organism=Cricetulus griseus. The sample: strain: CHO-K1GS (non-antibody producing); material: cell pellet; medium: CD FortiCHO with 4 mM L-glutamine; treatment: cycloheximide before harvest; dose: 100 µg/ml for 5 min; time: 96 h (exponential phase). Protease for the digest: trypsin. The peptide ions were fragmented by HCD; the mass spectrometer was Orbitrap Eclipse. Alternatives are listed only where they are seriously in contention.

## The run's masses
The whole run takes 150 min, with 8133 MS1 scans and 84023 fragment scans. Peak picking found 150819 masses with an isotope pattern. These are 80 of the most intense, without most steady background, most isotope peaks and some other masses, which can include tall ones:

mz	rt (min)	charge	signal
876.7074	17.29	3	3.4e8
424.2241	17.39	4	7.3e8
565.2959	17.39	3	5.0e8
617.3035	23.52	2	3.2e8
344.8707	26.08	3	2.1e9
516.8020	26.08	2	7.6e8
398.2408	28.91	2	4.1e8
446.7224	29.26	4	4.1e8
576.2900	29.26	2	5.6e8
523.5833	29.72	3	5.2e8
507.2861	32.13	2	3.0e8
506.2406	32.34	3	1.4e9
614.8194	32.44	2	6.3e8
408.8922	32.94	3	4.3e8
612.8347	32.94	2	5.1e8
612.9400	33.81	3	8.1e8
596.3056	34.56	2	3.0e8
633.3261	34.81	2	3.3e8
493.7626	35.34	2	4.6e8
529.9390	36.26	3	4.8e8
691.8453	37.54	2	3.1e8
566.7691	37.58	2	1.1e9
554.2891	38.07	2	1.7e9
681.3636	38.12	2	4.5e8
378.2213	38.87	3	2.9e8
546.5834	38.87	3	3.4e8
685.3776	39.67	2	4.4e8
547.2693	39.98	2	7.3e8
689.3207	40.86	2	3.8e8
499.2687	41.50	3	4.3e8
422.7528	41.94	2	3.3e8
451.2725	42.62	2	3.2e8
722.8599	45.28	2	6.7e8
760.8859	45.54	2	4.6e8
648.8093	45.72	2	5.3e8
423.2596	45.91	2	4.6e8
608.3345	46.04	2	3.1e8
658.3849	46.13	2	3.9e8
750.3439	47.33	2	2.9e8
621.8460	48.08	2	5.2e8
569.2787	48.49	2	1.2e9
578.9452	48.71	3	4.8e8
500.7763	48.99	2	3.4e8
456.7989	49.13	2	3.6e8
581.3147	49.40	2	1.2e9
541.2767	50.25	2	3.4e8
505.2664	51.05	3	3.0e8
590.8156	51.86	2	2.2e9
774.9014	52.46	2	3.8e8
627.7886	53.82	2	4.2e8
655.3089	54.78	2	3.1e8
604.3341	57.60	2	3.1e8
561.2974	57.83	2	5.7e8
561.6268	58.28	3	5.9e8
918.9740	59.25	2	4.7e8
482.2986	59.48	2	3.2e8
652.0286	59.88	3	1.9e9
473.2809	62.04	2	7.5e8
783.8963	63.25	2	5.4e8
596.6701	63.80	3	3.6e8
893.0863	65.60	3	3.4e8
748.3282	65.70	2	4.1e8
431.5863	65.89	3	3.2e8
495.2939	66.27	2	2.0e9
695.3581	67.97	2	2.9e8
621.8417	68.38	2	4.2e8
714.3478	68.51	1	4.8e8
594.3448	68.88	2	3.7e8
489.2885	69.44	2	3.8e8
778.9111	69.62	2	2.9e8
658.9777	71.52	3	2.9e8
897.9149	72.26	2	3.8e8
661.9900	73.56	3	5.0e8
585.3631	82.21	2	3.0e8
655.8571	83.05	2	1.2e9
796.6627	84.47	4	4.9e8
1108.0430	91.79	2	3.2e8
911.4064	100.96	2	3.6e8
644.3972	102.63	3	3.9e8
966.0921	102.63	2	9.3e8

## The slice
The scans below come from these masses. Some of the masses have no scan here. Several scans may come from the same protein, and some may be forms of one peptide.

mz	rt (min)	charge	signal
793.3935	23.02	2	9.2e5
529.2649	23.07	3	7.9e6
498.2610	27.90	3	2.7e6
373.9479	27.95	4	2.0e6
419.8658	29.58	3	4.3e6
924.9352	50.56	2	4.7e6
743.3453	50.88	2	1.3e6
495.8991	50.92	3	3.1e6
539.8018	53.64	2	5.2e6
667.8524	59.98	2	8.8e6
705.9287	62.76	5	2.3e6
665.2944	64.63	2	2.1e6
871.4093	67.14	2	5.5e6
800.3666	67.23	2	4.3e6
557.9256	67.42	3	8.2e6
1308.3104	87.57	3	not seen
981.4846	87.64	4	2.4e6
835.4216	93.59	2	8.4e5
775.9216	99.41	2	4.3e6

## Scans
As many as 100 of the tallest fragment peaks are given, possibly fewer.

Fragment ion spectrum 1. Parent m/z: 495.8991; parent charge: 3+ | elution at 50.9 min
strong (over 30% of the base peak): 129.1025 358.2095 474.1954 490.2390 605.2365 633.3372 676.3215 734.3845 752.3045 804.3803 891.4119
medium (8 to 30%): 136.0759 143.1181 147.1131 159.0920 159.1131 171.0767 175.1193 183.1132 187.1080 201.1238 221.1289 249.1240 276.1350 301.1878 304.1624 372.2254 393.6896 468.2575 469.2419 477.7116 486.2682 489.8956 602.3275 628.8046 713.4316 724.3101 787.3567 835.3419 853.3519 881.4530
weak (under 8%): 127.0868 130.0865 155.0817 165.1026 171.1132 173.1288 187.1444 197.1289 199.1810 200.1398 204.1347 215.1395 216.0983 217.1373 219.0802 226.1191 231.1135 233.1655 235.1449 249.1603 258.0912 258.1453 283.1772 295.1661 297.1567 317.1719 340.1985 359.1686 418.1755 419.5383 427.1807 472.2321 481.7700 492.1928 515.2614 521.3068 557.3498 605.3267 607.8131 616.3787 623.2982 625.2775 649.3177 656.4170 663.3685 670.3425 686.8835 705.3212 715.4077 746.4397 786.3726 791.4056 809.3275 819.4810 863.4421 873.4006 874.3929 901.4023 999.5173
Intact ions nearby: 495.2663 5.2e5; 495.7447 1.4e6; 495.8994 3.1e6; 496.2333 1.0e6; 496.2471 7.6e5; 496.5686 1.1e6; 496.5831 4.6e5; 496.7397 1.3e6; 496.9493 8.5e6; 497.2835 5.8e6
Hits: {"RSDDMFTFQGPGK": "very high, 99%"}
Protein: E3 SUMO-protein ligase RanBP2 (Ranbp2, A0A8C2QC64)
Ion assignments: 127.0868 int. GP-CO, 129.1025 y1-H2O, 130.0865 y1-NH3, 147.1131 y1, 155.0817 int. GP, 187.1080 y2-NH3, 204.1347 y2, 221.1289 int. FT-CO, 231.1135 int. FT-H2O, 249.1240 int. FT, 276.1350 int. FQ, 283.1772 y3-H2O, 301.1878 y3, 317.1719 y6++, 340.1985 y4-H2O, 358.2095 y4, 359.1686 b3, 418.1755 b7-H2O++, 427.1807 b7++, 469.2419 y5-NH3, 474.1954 b4, 486.2682 y5, 489.8956 p-H2O+++, 605.2365 b5, 633.3372 y6, 724.3101 a6, 734.3845 y7, 752.3045 b6, 835.3419 b7-H2O, 853.3519 b7, 863.4421 y8-H2O, 881.4530 y8
Likely co-fragmented peptide: VSQWWER (2+, m/z 495.74): 175.1193 y1, 304.1624 y2, 490.2390 y3, 676.3215 y4, 804.3803 y5, 891.4119 y6

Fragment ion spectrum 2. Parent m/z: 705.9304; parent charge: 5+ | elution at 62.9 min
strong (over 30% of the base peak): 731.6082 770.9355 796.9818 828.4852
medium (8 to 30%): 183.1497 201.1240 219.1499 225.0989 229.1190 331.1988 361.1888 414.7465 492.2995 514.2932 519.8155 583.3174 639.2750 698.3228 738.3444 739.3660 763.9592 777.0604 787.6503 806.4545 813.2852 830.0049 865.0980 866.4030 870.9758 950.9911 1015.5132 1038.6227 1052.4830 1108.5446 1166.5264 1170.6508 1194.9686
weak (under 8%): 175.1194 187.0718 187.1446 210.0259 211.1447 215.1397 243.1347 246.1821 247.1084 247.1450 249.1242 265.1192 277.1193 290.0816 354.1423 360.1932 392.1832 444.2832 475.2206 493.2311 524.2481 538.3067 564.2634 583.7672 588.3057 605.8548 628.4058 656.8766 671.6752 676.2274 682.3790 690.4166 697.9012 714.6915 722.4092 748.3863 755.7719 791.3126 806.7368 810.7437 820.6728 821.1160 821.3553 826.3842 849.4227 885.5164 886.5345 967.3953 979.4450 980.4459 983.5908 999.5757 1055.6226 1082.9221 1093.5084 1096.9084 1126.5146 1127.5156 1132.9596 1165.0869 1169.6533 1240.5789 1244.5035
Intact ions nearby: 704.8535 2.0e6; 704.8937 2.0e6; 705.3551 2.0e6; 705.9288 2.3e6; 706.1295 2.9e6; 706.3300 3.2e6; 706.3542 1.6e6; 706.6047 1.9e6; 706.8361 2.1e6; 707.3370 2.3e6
Hits: {"SHETDGGSAHGDEDDDGPHFEPVVPLPDKIEVK": "high, 90%"}
Protein: E3 SUMO-protein ligase RanBP2 (Ranbp2, A0A8C2QC64)
Ion assignments: 225.0989 b2, 246.1821 y2, 354.1423 b3, 414.7465 y7++, 519.8155 y9++, 682.3790 int. PDKIEV, 731.6082 b21+++, 755.7719 b15++, 763.9592 b22+++, 796.9818 b23+++, 813.2852 b16++, 828.4852 y7, 830.0049 b24+++, 1038.6227 y9, 1096.9084 b21++, 1194.9686 b23++, 1244.5035 b24++
Likely co-fragmented peptide: FVNWQVDGEYR (2+, m/z 706.84): 175.1194 y1, 247.1450 b2, 361.1888 b3, 524.2481 y4, 639.2750 y5, 738.3444 y6, 866.4030 y7, 1052.4830 y8, 1166.5264 y9

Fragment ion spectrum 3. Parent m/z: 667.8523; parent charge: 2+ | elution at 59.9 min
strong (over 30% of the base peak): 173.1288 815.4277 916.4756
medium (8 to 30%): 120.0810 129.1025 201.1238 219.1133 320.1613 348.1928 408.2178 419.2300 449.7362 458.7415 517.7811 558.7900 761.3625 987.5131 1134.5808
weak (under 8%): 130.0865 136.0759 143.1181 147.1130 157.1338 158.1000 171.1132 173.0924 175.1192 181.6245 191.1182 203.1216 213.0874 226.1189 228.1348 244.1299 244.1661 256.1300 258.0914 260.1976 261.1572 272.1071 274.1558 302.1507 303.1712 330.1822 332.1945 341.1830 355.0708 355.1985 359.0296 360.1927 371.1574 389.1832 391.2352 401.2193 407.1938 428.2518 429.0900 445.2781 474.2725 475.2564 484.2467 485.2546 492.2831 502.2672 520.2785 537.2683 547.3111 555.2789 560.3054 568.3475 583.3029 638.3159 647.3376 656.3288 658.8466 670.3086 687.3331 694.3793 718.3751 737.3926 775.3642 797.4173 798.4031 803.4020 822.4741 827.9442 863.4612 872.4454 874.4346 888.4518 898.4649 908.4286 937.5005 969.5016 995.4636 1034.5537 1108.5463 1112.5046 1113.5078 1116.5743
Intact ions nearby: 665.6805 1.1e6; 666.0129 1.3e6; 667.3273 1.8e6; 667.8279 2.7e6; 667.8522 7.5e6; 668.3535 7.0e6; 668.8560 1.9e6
Hits: {"SIFATPASDLANK": "very high, 99%"}
Protein: E3 SUMO-protein ligase RanBP2 (Ranbp2, A0A8C2QC64)
Ion assignments: 120.0810 imm F, 129.1025 y1-H2O, 130.0865 y1-NH3, 147.1130 y1, 173.0924 int. AT, 173.1288 a2, 191.1182 int. FA-CO, 201.1238 b2, 219.1133 int. FA, 244.1299 y2-NH3, 256.1300 int. PAS, 261.1572 y2, 302.1507 int. FAT-H2O, 320.1613 int. FAT, 330.1822 b3-H2O, 332.1945 y3, 341.1830 int. ATPA, 348.1928 b3, 371.1574 int. PASD, 391.2352 a4, 401.2193 b4-H2O, 408.2178 y8++, 419.2300 b4, 428.2518 y4-NH3, 445.2781 y4, 449.7362 y9-H2O++, 458.7415 y9++, 485.2546 y10-H2O++, 492.2831 a5, 502.2672 b5-H2O, 520.2785 b5, 555.2789 int. PASDLA, 558.7900 y11-H2O++, 560.3054 y5, 647.3376 y6, 658.8466 p-H2O++, 718.3751 y7, 797.4173 y8-H2O, 798.4031 y8-NH3, 815.4277 y8, 898.4649 y9-H2O, 916.4756 y9, 969.5016 y10-H2O, 987.5131 y10, 1116.5743 y11-H2O, 1134.5808 y11
Likely co-fragmented peptide: LNISFPATGC(+57.02)QK (2+, m/z 668.34): 228.1348 b2, 761.3625 y7, 908.4286 y8, 995.4636 y9, 1108.5463 y10

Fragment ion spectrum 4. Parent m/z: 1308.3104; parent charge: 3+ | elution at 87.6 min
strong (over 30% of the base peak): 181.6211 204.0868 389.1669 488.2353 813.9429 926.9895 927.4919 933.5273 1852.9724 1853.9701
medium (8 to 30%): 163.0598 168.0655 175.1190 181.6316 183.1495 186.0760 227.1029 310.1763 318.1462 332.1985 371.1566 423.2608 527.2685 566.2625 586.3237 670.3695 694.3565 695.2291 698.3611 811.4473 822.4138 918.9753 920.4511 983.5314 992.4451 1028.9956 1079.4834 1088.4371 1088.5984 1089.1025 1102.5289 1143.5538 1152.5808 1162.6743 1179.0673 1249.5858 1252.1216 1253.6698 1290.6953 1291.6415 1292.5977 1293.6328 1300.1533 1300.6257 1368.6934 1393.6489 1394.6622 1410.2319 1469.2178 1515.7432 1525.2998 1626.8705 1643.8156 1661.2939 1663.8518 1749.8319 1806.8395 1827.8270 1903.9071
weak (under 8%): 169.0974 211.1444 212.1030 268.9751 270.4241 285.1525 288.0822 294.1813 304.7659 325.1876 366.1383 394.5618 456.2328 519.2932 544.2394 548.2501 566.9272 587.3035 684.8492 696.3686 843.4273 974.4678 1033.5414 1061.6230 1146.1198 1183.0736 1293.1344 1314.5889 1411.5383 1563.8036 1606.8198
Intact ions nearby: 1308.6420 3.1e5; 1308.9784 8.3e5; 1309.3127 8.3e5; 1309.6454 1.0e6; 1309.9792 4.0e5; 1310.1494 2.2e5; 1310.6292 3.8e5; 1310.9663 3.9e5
Hits: {"GDDYFNYNVQQTSTNPLLPEPGYFTKPPLVAHGSR": "high, 90%"}
Protein: E3 SUMO-protein ligase RanBP2 (Ranbp2, A0A8C2QC64)
Ion assignments: 175.1190 y1, 288.0822 b3, 318.1462 int. PGY, 325.1876 int. NPL, 456.2328 y4, 527.2685 y5, 544.2394 int. PEPGY, 566.2625 int. PGYFT, 694.3565 int. PGYFTK, 695.2291 b6-NH3, 813.9429 y15++, 926.9895 y17++, 927.4919 y17++ iso1, 933.5273 y9, 983.5314 y18++, 1061.6230 y10, 1088.4371 b9, 1088.5984 y20++, 1162.6743 y11, 1626.8705 y15, 1852.9724 y17, 1853.9701 y17 iso1

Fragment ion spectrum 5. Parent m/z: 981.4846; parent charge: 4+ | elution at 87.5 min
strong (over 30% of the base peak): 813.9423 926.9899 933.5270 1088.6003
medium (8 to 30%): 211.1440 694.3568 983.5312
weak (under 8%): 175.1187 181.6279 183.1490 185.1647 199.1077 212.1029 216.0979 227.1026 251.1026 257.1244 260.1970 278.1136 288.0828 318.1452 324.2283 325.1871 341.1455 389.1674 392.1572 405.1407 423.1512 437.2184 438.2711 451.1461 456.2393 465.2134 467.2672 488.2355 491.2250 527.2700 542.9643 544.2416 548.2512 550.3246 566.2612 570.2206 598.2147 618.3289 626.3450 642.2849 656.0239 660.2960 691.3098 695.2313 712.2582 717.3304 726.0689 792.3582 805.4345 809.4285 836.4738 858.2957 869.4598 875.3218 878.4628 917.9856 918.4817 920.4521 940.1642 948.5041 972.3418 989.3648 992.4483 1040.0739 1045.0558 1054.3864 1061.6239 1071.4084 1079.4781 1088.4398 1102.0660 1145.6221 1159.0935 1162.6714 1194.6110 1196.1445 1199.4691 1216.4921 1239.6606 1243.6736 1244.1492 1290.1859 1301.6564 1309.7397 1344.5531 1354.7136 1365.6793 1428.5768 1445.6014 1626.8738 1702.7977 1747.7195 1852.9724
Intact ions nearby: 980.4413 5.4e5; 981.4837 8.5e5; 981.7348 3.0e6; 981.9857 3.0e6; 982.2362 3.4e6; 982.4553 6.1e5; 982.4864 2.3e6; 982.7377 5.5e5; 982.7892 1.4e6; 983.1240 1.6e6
The same neutral mass as scan 4, at another charge and at about the same time. Shared peaks include scan 4's y10, y11, y15, y15++, y17, y17++, y18++ and y20++.
Hits: {"GDDYFNYNVQQTSTNPLLPEPGYFTKPPLVAHGSR": "very high, 99%"}
Protein: E3 SUMO-protein ligase RanBP2 (Ranbp2, A0A8C2QC64)
Ion assignments: 175.1187 y1, 183.1490 int. PL-CO, 199.1077 int. PE-CO, 211.1440 int. PL, 212.1029 int. NP, 216.0979 int. TN, 227.1026 int. PE, 257.1244 int. QQ, 278.1136 int. NY, 288.0828 b3, 318.1452 int. PGY, 324.2283 int. PLL, 325.1871 int. NPL, 392.1572 int. NYN, 423.1512 a4, 438.2711 int. NPLL, 451.1461 b4, 465.2134 int. PGYF, 467.2672 y9++, 491.2250 int. NYNV, 527.2700 y5, 542.9643 y15+++, 544.2416 int. PEPGY, 550.3246 int. PLLPE, 566.2612 int. PGYFT, 570.2206 a5, 598.2147 b5, 618.3289 y17+++, 656.0239 y18+++, 691.3098 int. PEPGYF, 694.3568 int. PGYFTK, 695.2313 b6-NH3, 712.2582 b6, 726.0689 y20+++, 805.4345 y15-NH3++, 813.9423 y15++, 836.4738 y8, 858.2957 b7-NH3, 869.4598 y16-H2O++, 875.3218 b7, 878.4628 y16++, 917.9856 y17-H2O++, 918.4817 y17-NH3++, 926.9899 y17++, 933.5270 y9, 972.3418 b8-NH3, 983.5312 y18++, 989.3648 b8, 1040.0739 y19++, 1061.6239 y10, 1071.4084 b9-NH3, 1088.4398 b9, 1088.6003 y20++, 1145.6221 y21++, 1162.6714 y11, 1196.1445 y22++, 1199.4691 b10-NH3, 1216.4921 b10, 1239.6606 y23++, 1290.1859 y24++, 1309.7397 y12, 1344.5531 b11, 1428.5768 b12-NH3, 1445.6014 b12, 1626.8738 y15, 1747.7195 b15, 1852.9724 y17

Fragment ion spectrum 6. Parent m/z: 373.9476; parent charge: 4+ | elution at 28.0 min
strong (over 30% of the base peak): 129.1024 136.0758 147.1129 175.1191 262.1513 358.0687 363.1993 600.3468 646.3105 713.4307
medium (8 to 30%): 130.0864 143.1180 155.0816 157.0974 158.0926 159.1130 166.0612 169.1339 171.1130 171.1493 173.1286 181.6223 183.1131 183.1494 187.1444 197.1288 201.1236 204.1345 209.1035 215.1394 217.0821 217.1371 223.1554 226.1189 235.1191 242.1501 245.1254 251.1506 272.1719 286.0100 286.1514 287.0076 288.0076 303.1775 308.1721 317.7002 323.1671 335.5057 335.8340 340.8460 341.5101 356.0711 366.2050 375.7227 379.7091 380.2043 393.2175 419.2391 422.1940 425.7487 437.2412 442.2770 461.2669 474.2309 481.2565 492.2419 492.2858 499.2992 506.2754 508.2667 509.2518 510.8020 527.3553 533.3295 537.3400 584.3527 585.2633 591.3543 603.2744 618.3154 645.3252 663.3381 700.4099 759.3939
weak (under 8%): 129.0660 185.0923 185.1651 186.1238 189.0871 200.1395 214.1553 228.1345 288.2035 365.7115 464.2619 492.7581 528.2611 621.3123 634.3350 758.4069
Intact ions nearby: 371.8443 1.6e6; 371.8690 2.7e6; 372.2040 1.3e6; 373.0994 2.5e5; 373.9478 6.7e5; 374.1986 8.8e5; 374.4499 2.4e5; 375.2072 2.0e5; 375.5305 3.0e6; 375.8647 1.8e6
Hits: {"QLFHHLPQETSR": "very high, 99%"}
Protein: E3 SUMO-protein ligase RanBP2 (Ranbp2, A0A8C2QC64)
Ion assignments: 158.0926 y1-NH3, 175.1191 y1, 214.1553 a2, 242.1501 b2, 245.1254 y2-NH3, 262.1513 y2, 323.1671 y8+++, 363.1993 y3, 379.7091 b6-H2O++, 380.2043 b6-NH3++, 422.1940 int. FHH, 437.2412 b7++, 474.2309 y4-H2O, 492.2419 y4, 492.7581 b8-NH3++, 508.2667 b4-H2O, 509.2518 b4-NH3, 603.2744 y5-NH3, 645.3252 b5-H2O, 646.3105 b5-NH3, 663.3381 b5, 758.4069 b6-H2O, 759.3939 b6-NH3

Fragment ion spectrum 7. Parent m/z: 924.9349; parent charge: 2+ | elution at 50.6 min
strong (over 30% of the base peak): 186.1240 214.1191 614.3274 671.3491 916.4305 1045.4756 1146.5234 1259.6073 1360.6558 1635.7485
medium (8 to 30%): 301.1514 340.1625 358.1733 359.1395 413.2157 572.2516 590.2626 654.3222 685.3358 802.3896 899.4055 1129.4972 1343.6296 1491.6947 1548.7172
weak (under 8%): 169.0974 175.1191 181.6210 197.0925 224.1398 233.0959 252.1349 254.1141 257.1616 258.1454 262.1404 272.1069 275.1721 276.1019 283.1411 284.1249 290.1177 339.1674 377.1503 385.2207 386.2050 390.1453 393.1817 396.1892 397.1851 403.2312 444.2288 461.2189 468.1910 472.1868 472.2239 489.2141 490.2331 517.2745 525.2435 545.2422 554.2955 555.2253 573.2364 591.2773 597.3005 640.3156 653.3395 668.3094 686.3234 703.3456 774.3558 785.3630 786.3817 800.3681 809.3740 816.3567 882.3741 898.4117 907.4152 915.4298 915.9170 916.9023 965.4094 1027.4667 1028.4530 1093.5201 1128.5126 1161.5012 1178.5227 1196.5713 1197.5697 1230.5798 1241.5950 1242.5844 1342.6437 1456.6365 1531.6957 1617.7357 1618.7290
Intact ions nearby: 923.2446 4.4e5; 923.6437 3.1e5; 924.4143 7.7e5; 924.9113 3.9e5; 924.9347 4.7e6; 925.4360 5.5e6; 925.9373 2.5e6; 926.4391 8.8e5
Hits: {"NVSGMTLTENMGPNQQK": "very high, 99%"}
Protein: E3 SUMO-protein ligase RanBP2 (Ranbp2, A0A8C2QC64)
Ion assignments: 186.1240 a2, 197.0925 b2-NH3, 214.1191 b2, 233.0959 int. MT, 257.1616 y2-H2O, 258.1454 y2-NH3, 272.1069 int. GMT-H2O, 275.1721 y2, 276.1019 int. SGM, 283.1411 b3-H2O, 284.1249 b3-NH3, 290.1177 int. GMT, 301.1514 b3, 340.1625 b4-H2O, 358.1733 b4, 377.1503 int. SGMT, 385.2207 y3-H2O, 386.2050 y3-NH3, 397.1851 int. GPNQ, 403.2312 y3, 461.2189 a5, 472.1868 b5-NH3, 489.2141 b5, 517.2745 y4, 572.2516 b6-H2O, 573.2364 b6-NH3, 590.2626 b6, 597.3005 y5-NH3, 614.3274 y5, 654.3222 y6-NH3, 671.3491 y6, 685.3358 b7-H2O, 686.3234 b7-NH3, 703.3456 b7, 785.3630 y7-NH3, 786.3817 b8-H2O, 802.3896 y7, 809.3740 y15-H2O++, 899.4055 y8-NH3, 915.4298 b9-H2O, 916.4305 y8, 1027.4667 y9-H2O, 1028.4530 y9-NH3, 1045.4756 y9, 1128.5126 y10-H2O, 1129.4972 y10-NH3, 1146.5234 y10, 1161.5012 b11-NH3, 1178.5227 b11, 1241.5950 y11-H2O, 1242.5844 y11-NH3, 1259.6073 y11, 1342.6437 y12-H2O, 1343.6296 y12-NH3, 1360.6558 y12, 1491.6947 y13, 1531.6957 y14-NH3, 1548.7172 y14, 1617.7357 y15-H2O, 1618.7290 y15-NH3, 1635.7485 y15

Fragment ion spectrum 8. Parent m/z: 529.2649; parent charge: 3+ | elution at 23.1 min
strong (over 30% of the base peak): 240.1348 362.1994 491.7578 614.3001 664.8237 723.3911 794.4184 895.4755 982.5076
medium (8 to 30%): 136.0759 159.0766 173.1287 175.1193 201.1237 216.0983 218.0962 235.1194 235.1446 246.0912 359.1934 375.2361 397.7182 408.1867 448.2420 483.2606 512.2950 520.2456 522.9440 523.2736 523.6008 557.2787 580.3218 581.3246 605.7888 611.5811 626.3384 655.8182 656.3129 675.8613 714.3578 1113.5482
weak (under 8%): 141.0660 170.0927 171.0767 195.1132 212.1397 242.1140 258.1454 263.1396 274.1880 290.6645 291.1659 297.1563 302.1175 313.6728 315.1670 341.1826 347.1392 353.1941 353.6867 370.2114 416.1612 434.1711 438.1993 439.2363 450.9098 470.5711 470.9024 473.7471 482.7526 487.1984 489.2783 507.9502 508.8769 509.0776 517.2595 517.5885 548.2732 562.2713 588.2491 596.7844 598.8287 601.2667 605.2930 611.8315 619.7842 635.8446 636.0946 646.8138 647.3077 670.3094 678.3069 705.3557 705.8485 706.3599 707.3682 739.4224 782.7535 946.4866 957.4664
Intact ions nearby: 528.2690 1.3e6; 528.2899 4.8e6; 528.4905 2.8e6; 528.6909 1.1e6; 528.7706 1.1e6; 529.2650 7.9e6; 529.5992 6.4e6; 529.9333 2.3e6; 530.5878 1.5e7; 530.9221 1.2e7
Hits: {"GTVTNMSTAPNHTVR": "very high, 99%"}
Protein: E3 SUMO-protein ligase RanBP2 (Ranbp2, A0A8C2QC64)
Ion assignments: 141.0660 b2-H2O, 159.0766 b2, 173.1287 int. TV-CO, 175.1193 y1, 201.1237 int. TV, 216.0983 int. TN, 218.0962 int. NM-CO, 240.1348 b3-H2O, 246.0912 int. NM, 258.1454 b3, 274.1880 y2, 297.1563 int. VTN-H2O, 313.6728 y5++, 315.1670 int. VTN, 341.1826 b4-H2O, 347.1392 int. TNM, 353.1941 y6-H2O++, 353.6867 y6-NH3++, 359.1934 b4, 362.1994 y6++, 375.2361 y3, 397.7182 y7++, 434.1711 int. TNMS, 439.2363 y8-H2O++, 448.2420 y8++, 482.7526 y9-H2O++, 491.7578 y9++, 512.2950 y4, 548.2732 y10-H2O++, 557.2787 y10++, 605.2930 y11-H2O++, 605.7888 y11-NH3++, 614.3001 y11++, 626.3384 y5, 655.8182 y12-H2O++, 656.3129 y12-NH3++, 664.8237 y12++, 705.3557 y13-H2O++, 705.8485 y13-NH3++, 706.3599 y6-NH3, 714.3578 y13++, 723.3911 y6, 895.4755 y8, 982.5076 y9, 1113.5482 y10

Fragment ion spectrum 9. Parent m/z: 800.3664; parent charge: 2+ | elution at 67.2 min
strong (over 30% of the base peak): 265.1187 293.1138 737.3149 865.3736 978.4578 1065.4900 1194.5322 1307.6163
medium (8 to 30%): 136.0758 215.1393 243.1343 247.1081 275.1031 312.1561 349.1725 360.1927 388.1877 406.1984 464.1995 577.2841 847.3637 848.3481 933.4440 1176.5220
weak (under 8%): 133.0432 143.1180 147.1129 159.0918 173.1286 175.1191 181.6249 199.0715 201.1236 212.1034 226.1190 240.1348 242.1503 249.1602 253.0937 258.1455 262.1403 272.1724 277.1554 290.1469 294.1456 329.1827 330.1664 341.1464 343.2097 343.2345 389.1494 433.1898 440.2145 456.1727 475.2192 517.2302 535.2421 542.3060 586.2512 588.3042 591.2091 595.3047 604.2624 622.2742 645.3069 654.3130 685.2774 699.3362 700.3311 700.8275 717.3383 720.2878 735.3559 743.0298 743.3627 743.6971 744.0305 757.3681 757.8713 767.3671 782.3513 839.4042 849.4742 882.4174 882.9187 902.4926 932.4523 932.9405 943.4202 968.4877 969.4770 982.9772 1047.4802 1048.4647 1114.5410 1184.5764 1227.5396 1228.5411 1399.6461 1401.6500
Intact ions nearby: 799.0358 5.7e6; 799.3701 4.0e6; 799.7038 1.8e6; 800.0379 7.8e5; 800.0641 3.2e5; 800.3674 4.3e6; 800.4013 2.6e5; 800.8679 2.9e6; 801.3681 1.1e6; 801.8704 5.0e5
Hits: {"EYLESLQC(+57.02)LDSDK": "very high, 99%"}
Protein: E3 SUMO-protein ligase RanBP2 (Ranbp2, A0A8C2QC64)
Ion assignments: 133.0432 imm C(cam), 136.0758 imm Y, 147.1129 y1, 173.1286 int. SL-CO, 201.1236 int. SL, 215.1393 int. LE-CO, 242.1503 int. LQ, 243.1343 int. LE, 249.1602 int. YL-CO, 262.1403 y2, 265.1187 a2, 275.1031 b2-H2O, 277.1554 int. YL, 293.1138 b2, 312.1561 int. LES-H2O, 329.1827 int. SLQ, 330.1664 int. LES, 349.1725 y3, 388.1877 b3-H2O, 389.1494 int. C(+57.02)LD, 406.1984 b3, 433.1898 y7++, 464.1995 y4, 517.2302 b4-H2O, 535.2421 b4, 577.2841 y5, 604.2624 b5-H2O, 622.2742 b5, 645.3069 y11-H2O++, 654.3130 y11++, 720.2878 y6-NH3, 735.3559 b6, 737.3149 y6, 847.3637 y7-H2O, 848.3481 y7-NH3, 865.3736 y7, 978.4578 y8, 1047.4802 y9-H2O, 1048.4647 y9-NH3, 1065.4900 y9, 1176.5220 y10-H2O, 1194.5322 y10, 1307.6163 y11

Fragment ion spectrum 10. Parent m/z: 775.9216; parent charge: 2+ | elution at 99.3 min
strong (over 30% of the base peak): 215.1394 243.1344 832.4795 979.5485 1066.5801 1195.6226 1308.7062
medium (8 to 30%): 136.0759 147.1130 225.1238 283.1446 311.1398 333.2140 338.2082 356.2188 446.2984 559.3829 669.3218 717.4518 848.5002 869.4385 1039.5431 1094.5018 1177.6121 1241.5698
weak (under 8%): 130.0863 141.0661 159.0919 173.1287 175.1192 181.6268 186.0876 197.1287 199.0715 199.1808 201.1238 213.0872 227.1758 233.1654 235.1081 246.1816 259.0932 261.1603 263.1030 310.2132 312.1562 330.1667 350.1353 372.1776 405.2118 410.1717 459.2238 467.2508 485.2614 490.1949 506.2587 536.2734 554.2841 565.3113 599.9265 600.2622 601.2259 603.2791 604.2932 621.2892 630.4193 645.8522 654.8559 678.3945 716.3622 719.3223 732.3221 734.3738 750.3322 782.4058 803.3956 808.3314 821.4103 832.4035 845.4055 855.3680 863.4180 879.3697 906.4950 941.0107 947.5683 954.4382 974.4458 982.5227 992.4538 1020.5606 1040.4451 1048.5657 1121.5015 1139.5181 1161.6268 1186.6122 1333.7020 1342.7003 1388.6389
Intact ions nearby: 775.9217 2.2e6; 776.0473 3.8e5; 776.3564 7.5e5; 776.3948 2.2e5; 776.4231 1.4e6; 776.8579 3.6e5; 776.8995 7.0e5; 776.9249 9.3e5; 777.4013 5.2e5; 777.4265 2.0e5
Hits: {"ELLESFDSALLSVK": "very high, 99%"}
Protein: E3 SUMO-protein ligase RanBP2 (Ranbp2, A0A8C2QC64)
Ion assignments: 130.0863 y1-NH3, 147.1130 y1, 173.1287 int. LS-CO, 199.1808 int. LL-CO, 201.1238 int. LS, 215.1394 a2, 225.1238 b2-H2O, 227.1758 int. LL, 235.1081 int. SF, 243.1344 b2, 246.1816 y2, 263.1030 int. FD, 312.1562 int. LES-H2O, 330.1667 int. LES, 333.2140 y3, 338.2082 b3-H2O, 350.1353 int. SFD, 356.2188 b3, 446.2984 y4, 467.2508 b4-H2O, 485.2614 b4, 554.2841 b5-H2O, 559.3829 y5, 630.4193 y6, 645.8522 y12-H2O++, 654.8559 y12++, 717.4518 y7, 832.4795 y8, 974.4458 b9-H2O, 979.5485 y9, 992.4538 b9, 1048.5657 y10-H2O, 1066.5801 y10, 1177.6121 y11-H2O, 1195.6226 y11, 1308.7062 y12
Likely co-fragmented peptide: YFFDFLDEQAEK (2+, m/z 776.36): 311.1398 b2, 604.2932 y5, 719.3223 y6, 832.4035 y7, 1094.5018 y9, 1241.5698 y10, 1388.6389 y11

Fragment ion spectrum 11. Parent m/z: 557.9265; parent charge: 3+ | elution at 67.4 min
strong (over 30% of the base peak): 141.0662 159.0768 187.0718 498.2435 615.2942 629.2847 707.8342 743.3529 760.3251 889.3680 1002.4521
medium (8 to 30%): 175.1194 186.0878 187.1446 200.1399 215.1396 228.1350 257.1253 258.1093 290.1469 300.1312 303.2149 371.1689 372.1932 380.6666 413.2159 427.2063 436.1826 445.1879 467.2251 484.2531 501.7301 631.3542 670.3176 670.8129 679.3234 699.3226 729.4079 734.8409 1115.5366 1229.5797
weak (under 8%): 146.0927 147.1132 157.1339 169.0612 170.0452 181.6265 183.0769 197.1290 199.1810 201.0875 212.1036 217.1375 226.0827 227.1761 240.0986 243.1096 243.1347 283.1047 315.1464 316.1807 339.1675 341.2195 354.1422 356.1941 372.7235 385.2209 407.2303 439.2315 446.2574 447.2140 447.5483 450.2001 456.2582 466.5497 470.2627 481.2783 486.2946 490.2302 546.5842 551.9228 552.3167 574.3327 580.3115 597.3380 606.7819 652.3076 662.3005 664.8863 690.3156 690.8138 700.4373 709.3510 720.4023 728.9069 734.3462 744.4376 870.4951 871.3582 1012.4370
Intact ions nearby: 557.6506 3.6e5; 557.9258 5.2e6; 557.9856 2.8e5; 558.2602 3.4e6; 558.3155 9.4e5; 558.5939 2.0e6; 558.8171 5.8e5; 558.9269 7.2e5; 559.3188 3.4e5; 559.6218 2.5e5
Hits: {"GEAGQNLLEMMAHDR": "very high, 99%"}
Protein: E3 SUMO-protein ligase RanBP2 (Ranbp2, A0A8C2QC64)
Ion assignments: 159.0768 a2, 169.0612 b2-H2O, 175.1194 y1, 183.0769 int. EA-H2O, 186.0878 int. GQ, 187.0718 b2, 199.1810 int. LL-CO, 200.1399 int. NL-CO, 201.0875 int. EA, 215.1396 int. LE-CO, 227.1761 int. LL, 228.1350 int. NL, 240.0986 b3-H2O, 243.1096 int. QN, 243.1347 int. LE, 257.1253 int. AGQ, 258.1093 b3, 290.1469 y2, 300.1312 int. GQN, 315.1464 y5++, 341.2195 int. NLL, 356.1941 int. QNL, 371.1689 int. AGQN, 380.6666 y6++, 413.2159 int. GQNL, 427.2063 y3, 436.1826 y7-H2O++, 445.1879 y7++, 470.2627 int. NLLE, 498.2435 y4, 501.7301 y8++, 551.9228 p-H2O+++, 606.7819 y10-NH3++, 615.2942 y10++, 629.2847 y5, 652.3076 b7-H2O, 670.3176 b7, 670.8129 y11-NH3++, 679.3234 y11++, 699.3226 y12-NH3++, 707.8342 y12++, 734.3462 y13-H2O++, 734.8409 y13-NH3++, 743.3529 y13++, 760.3251 y6, 871.3582 y7-H2O, 889.3680 y7, 1002.4521 y8, 1115.5366 y9, 1229.5797 y10

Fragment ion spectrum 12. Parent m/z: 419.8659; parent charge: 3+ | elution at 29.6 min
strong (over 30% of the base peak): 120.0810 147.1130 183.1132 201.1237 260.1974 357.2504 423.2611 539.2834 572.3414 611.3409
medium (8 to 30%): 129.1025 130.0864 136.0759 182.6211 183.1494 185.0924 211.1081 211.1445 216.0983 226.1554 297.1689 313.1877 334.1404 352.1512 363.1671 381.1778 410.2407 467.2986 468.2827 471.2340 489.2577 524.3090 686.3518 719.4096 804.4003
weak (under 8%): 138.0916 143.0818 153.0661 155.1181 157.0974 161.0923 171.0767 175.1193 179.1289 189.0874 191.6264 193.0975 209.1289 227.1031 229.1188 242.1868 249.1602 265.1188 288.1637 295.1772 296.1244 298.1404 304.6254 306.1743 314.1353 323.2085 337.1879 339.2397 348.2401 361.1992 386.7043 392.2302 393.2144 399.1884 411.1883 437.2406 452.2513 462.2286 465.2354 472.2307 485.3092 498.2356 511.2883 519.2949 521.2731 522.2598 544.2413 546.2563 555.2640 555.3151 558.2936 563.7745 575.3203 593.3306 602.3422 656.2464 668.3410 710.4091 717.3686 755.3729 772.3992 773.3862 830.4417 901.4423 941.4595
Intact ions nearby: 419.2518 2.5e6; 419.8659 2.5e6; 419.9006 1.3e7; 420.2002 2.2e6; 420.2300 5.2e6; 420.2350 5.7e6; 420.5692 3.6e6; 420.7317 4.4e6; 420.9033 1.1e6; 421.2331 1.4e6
Hits: {"MGQHSDIQWR": "high, 90%"}
Protein: E3 SUMO-protein ligase RanBP2 (Ranbp2, A0A8C2QC64)
Ion assignments: 175.1193 y1, 361.1992 y2, 462.2286 y7-H2O++, 471.2340 y7++, 472.2307 y3-NH3, 489.2577 y3, 555.2640 y9-NH3++, 563.7745 y9++, 602.3422 y4, 656.2464 b6, 717.3686 y5, 804.4003 y6, 941.4595 y7
Likely co-fragmented peptide: KPSPEFSQPLK (3+, m/z 419.90): 147.1130 y1, 226.1554 b2, 260.1974 y2, 313.1877 b3, 357.2504 y3, 410.2407 b4, 485.3092 y4, 539.2834 b5, 572.3414 y5, 686.3518 b6, 719.4096 y6, 773.3862 b7, 901.4423 b8

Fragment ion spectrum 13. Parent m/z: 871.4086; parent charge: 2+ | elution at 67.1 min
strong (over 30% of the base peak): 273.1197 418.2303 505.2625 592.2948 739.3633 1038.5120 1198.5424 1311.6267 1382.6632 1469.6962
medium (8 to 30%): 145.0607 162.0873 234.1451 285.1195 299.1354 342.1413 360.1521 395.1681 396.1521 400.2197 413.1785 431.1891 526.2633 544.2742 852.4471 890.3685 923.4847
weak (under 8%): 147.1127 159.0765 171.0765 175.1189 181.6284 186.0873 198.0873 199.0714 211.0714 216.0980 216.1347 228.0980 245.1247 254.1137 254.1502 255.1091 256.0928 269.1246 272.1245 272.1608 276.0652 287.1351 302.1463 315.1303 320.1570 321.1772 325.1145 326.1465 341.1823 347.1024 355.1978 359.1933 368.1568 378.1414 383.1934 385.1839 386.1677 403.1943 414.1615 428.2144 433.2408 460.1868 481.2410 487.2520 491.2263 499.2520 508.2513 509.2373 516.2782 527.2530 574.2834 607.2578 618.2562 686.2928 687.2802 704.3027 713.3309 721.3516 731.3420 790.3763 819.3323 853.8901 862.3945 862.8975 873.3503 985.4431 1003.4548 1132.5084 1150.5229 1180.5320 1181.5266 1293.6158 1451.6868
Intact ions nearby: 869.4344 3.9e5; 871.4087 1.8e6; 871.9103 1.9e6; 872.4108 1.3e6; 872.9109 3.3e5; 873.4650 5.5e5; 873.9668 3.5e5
Hits: {"SGQSALC(+57.02)DALFSSPSSK": "very high, 99%"}
Protein: E3 SUMO-protein ligase RanBP2 (Ranbp2, A0A8C2QC64)
Ion assignments: 145.0607 b2, 147.1127 y1, 159.0765 int. SA, 186.0873 int. GQ, 198.0873 int. QS-H2O, 216.0980 int. QS, 216.1347 y2-H2O, 234.1451 y2, 245.1247 a3, 254.1137 int. SSP-H2O, 254.1502 int. SAL-H2O, 255.1091 b3-H2O, 256.0928 b3-NH3, 269.1246 int. QSA-H2O, 272.1245 int. SSP, 272.1608 int. SAL, 273.1197 b3, 276.0652 int. C(+57.02)D, 287.1351 int. QSA, 321.1772 y3, 342.1413 b4-H2O, 347.1024 int. C(+57.02)DA, 360.1521 b4, 400.2197 y4-H2O, 403.1943 a5, 413.1785 b5-H2O, 414.1615 b5-NH3, 418.2303 y4, 431.1891 b5, 460.1868 int. ALC(+57.02)D, 487.2520 y5-H2O, 505.2625 y5, 516.2782 a6, 526.2633 b6-H2O, 544.2742 b6, 574.2834 y6-H2O, 592.2948 y6, 686.2928 b7-H2O, 687.2802 b7-NH3, 704.3027 b7, 721.3516 y7-H2O, 739.3633 y7, 790.3763 y15-H2O++, 819.3323 b8, 852.4471 y8, 862.3945 p-H2O++, 862.8975 p-NH3++, 873.3503 b9-NH3, 890.3685 b9, 923.4847 y9, 985.4431 b10-H2O, 1003.4548 b10, 1038.5120 y10, 1132.5084 b11-H2O, 1150.5229 b11, 1180.5320 y11-H2O, 1181.5266 y11-NH3, 1198.5424 y11, 1293.6158 y12-H2O, 1311.6267 y12, 1382.6632 y13, 1451.6868 y14-H2O, 1469.6962 y14

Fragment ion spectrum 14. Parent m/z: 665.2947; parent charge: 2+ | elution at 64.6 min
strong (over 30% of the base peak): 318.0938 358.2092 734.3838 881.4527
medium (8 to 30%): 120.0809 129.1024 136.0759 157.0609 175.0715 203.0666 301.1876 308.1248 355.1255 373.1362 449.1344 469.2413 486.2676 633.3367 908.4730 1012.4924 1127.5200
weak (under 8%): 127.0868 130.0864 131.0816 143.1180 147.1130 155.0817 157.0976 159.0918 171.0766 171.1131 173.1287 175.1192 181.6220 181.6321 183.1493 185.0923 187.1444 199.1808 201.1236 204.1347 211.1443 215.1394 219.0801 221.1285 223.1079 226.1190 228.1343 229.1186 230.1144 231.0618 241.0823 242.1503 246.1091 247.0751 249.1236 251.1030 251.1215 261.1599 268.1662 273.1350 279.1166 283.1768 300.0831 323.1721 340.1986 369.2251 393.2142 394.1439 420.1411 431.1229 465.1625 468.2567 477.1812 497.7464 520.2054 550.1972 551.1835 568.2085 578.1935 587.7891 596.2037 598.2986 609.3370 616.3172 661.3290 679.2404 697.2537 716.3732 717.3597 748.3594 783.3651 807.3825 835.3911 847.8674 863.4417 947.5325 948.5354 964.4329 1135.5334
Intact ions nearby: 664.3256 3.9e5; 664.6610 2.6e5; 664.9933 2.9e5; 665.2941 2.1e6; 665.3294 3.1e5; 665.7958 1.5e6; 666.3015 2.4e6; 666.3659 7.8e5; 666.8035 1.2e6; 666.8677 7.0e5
Compared with scan 1, this peptide measures about 156.10 Da lighter. Recurring here: that scan's y1, y2, y3, y4, y5, y6, y7 and y8. Moved by the same mass: scan 1's b3 to 203.0666 (b2 here), b4 to 318.0938 (b3 here), b5 to 449.1344 (b4 here), b6 to 596.2037 (b5 here), b7 to 697.2537 (b6 here).
Hits: {"SDDMFTFQGPGK": "very high, 99%"}
Protein: E3 SUMO-protein ligase RanBP2 (Ranbp2, A0A8C2QC64)
Ion assignments: 120.0809 imm F, 127.0868 int. GP-CO, 129.1024 y1-H2O, 130.0864 y1-NH3, 147.1130 y1, 155.0817 int. GP, 175.0715 a2, 203.0666 b2, 204.1347 y2, 219.0801 int. DM-CO, 221.1285 int. FT-CO, 231.0618 int. DD, 247.0751 int. DM, 249.1236 int. FT, 251.1215 int. MF-CO, 279.1166 int. MF, 283.1768 y3-H2O, 300.0831 b3-H2O, 301.1876 y3, 318.0938 b3, 340.1986 y4-H2O, 358.2092 y4, 394.1439 int. DMF, 431.1229 b4-H2O, 449.1344 b4, 469.2413 y5-NH3, 486.2676 y5, 497.7464 y9-H2O++, 568.2085 a5, 578.1935 b5-H2O, 596.2037 b5, 633.3367 y6, 679.2404 b6-H2O, 697.2537 b6, 716.3732 y7-H2O, 717.3597 y7-NH3, 734.3838 y7, 863.4417 y8-H2O, 881.4527 y8, 1012.4924 y9, 1127.5200 y10

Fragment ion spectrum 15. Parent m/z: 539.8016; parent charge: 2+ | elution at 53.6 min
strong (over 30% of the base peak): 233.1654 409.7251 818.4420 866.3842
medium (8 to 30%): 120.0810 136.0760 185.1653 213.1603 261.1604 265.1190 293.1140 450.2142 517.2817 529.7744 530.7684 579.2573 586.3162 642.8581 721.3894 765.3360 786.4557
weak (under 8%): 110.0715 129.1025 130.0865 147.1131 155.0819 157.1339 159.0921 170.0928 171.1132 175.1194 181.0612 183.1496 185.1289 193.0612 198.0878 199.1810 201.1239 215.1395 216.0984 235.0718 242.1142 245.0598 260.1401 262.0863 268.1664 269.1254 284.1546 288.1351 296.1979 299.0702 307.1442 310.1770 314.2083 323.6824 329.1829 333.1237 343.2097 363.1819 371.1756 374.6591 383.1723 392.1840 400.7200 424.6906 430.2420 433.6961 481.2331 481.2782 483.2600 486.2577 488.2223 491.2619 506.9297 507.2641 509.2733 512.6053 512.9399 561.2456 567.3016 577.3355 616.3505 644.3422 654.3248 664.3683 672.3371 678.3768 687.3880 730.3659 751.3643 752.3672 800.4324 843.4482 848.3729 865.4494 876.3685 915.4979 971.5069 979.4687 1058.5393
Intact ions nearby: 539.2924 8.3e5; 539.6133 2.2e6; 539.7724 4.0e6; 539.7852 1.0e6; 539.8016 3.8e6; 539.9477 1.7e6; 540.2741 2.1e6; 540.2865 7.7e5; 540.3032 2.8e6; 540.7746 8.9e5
Hits: {"LFPGSPAVYK": "very high, 99%"}
Protein: E3 SUMO-protein ligase RanBP2 (Ranbp2, A0A8C2QC64)
Ion assignments: 120.0810 imm F, 129.1025 y1-H2O, 130.0865 y1-NH3, 136.0760 imm Y, 147.1131 y1, 233.1654 a2, 242.1142 int. PGS, 261.1604 b2, 268.1664 int. PAV, 310.1770 y2, 323.6824 y6-H2O++, 400.7200 y8-H2O++, 409.7251 y8++, 483.2600 y9++, 509.2733 int. PGSPAV, 577.3355 y5, 664.3683 y6, 721.3894 y7, 800.4324 y8-H2O, 818.4420 y8
Likely co-fragmented peptide: NM(+15.99)ALLSQLYHSPAR (3+, m/z 539.61): 175.1194 y1, 262.0863 b2, 333.1237 b3, 343.2097 y3, 430.2420 y4, 567.3016 y5, 730.3659 y6, 843.4482 y7, 971.5069 y8, 1058.5393 y9

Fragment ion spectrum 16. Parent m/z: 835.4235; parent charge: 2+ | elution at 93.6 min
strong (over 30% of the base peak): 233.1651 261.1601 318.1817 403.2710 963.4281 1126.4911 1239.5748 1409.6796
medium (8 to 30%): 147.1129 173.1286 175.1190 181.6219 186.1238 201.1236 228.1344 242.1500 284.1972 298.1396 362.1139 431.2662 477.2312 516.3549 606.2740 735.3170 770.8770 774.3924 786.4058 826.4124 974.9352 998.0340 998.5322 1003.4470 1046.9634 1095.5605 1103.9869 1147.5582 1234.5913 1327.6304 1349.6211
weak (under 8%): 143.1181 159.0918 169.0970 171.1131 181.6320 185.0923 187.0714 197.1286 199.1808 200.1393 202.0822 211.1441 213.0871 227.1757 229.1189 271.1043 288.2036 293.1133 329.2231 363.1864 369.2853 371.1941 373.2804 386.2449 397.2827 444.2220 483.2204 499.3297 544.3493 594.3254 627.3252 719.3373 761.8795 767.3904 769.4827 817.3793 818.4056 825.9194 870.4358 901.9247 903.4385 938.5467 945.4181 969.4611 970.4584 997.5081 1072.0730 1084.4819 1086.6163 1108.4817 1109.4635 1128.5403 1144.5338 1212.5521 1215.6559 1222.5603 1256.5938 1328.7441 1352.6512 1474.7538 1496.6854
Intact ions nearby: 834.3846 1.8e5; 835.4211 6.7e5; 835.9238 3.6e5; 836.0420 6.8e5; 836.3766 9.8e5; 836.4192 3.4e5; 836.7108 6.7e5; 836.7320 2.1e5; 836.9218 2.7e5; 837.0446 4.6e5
Hits: {"FLGLLYEVEENTDK": "very high, 99%"}
Protein: E3 SUMO-protein ligase RanBP2 (Ranbp2, A0A8C2QC64)
Ion assignments: 143.1181 int. LG-CO, 147.1129 y1, 171.1131 int. LG, 199.1808 int. LL-CO, 201.1236 int. EV-CO, 227.1757 int. LL, 229.1189 int. EV, 233.1651 a2, 261.1601 b2, 284.1972 int. LGL, 293.1133 int. YE, 318.1817 b3, 363.1864 y3, 397.2827 int. LGLL, 403.2710 a4, 431.2662 b4, 477.2312 y4, 516.3549 a5, 544.3493 b5, 606.2740 y5, 735.3170 y6, 761.8795 y13++, 826.4124 p-H2O++, 945.4181 y8-H2O, 963.4281 y8, 1108.4817 y9-H2O, 1109.4635 y9-NH3, 1126.4911 y9, 1239.5748 y10, 1352.6512 y11, 1409.6796 y12
Likely co-fragmented peptide: EGLNSGGGGGSHFDSPFEFGFTFR (3+, m/z 836.04): 175.1190 y1, 187.0714 b2, 627.3252 y5, 774.3924 y6, 903.4385 y7, 1147.5582 y9, 1234.5913 y10, 1349.6211 y11, 1496.6854 y12

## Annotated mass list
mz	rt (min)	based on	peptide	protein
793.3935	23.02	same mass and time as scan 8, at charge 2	GTVTNMSTAPNHTVR	Ranbp2
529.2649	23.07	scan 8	GTVTNMSTAPNHTVR	Ranbp2
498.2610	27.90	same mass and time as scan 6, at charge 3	QLFHHLPQETSR	Ranbp2
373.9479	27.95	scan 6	QLFHHLPQETSR	Ranbp2
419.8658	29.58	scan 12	MGQHSDIQWR	Ranbp2
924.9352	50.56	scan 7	NVSGMTLTENMGPNQQK	Ranbp2
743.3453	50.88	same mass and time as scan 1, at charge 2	RSDDMFTFQGPGK	Ranbp2
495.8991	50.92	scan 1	RSDDMFTFQGPGK	Ranbp2
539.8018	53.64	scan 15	LFPGSPAVYK	Ranbp2
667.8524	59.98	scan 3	SIFATPASDLANK	Ranbp2
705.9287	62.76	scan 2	SHETDGGSAHGDEDDDGPHFEPVVPLPDKIEVK	Ranbp2
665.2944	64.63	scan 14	SDDMFTFQGPGK	Ranbp2
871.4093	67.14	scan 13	SGQSALC(+57.02)DALFSSPSSK	Ranbp2
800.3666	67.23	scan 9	EYLESLQC(+57.02)LDSDK	Ranbp2
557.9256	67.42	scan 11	GEAGQNLLEMMAHDR	Ranbp2
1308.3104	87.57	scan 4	GDDYFNYNVQQTSTNPLLPEPGYFTKPPLVAHGSR	Ranbp2
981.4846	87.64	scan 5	GDDYFNYNVQQTSTNPLLPEPGYFTKPPLVAHGSR	Ranbp2
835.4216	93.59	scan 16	FLGLLYEVEENTDK	Ranbp2
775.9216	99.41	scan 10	ELLESFDSALLSVK	Ranbp2

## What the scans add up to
- Scans 1, 2, 3, 4, 5, 6, 7, 8, 9, 10, 11, 12, 13, 14, 15 and 16: 15 peptides of E3 SUMO-protein ligase RanBP2 (Ranbp2, A0A8C2QC64). These scans cover residues 65-78, 124-133, 213-225, 257-270, 301-310, 336-350, 380-396, 459-470, 957-991, 1103-1119, 1125-1183 and 1305-1319 of its 3094 residues.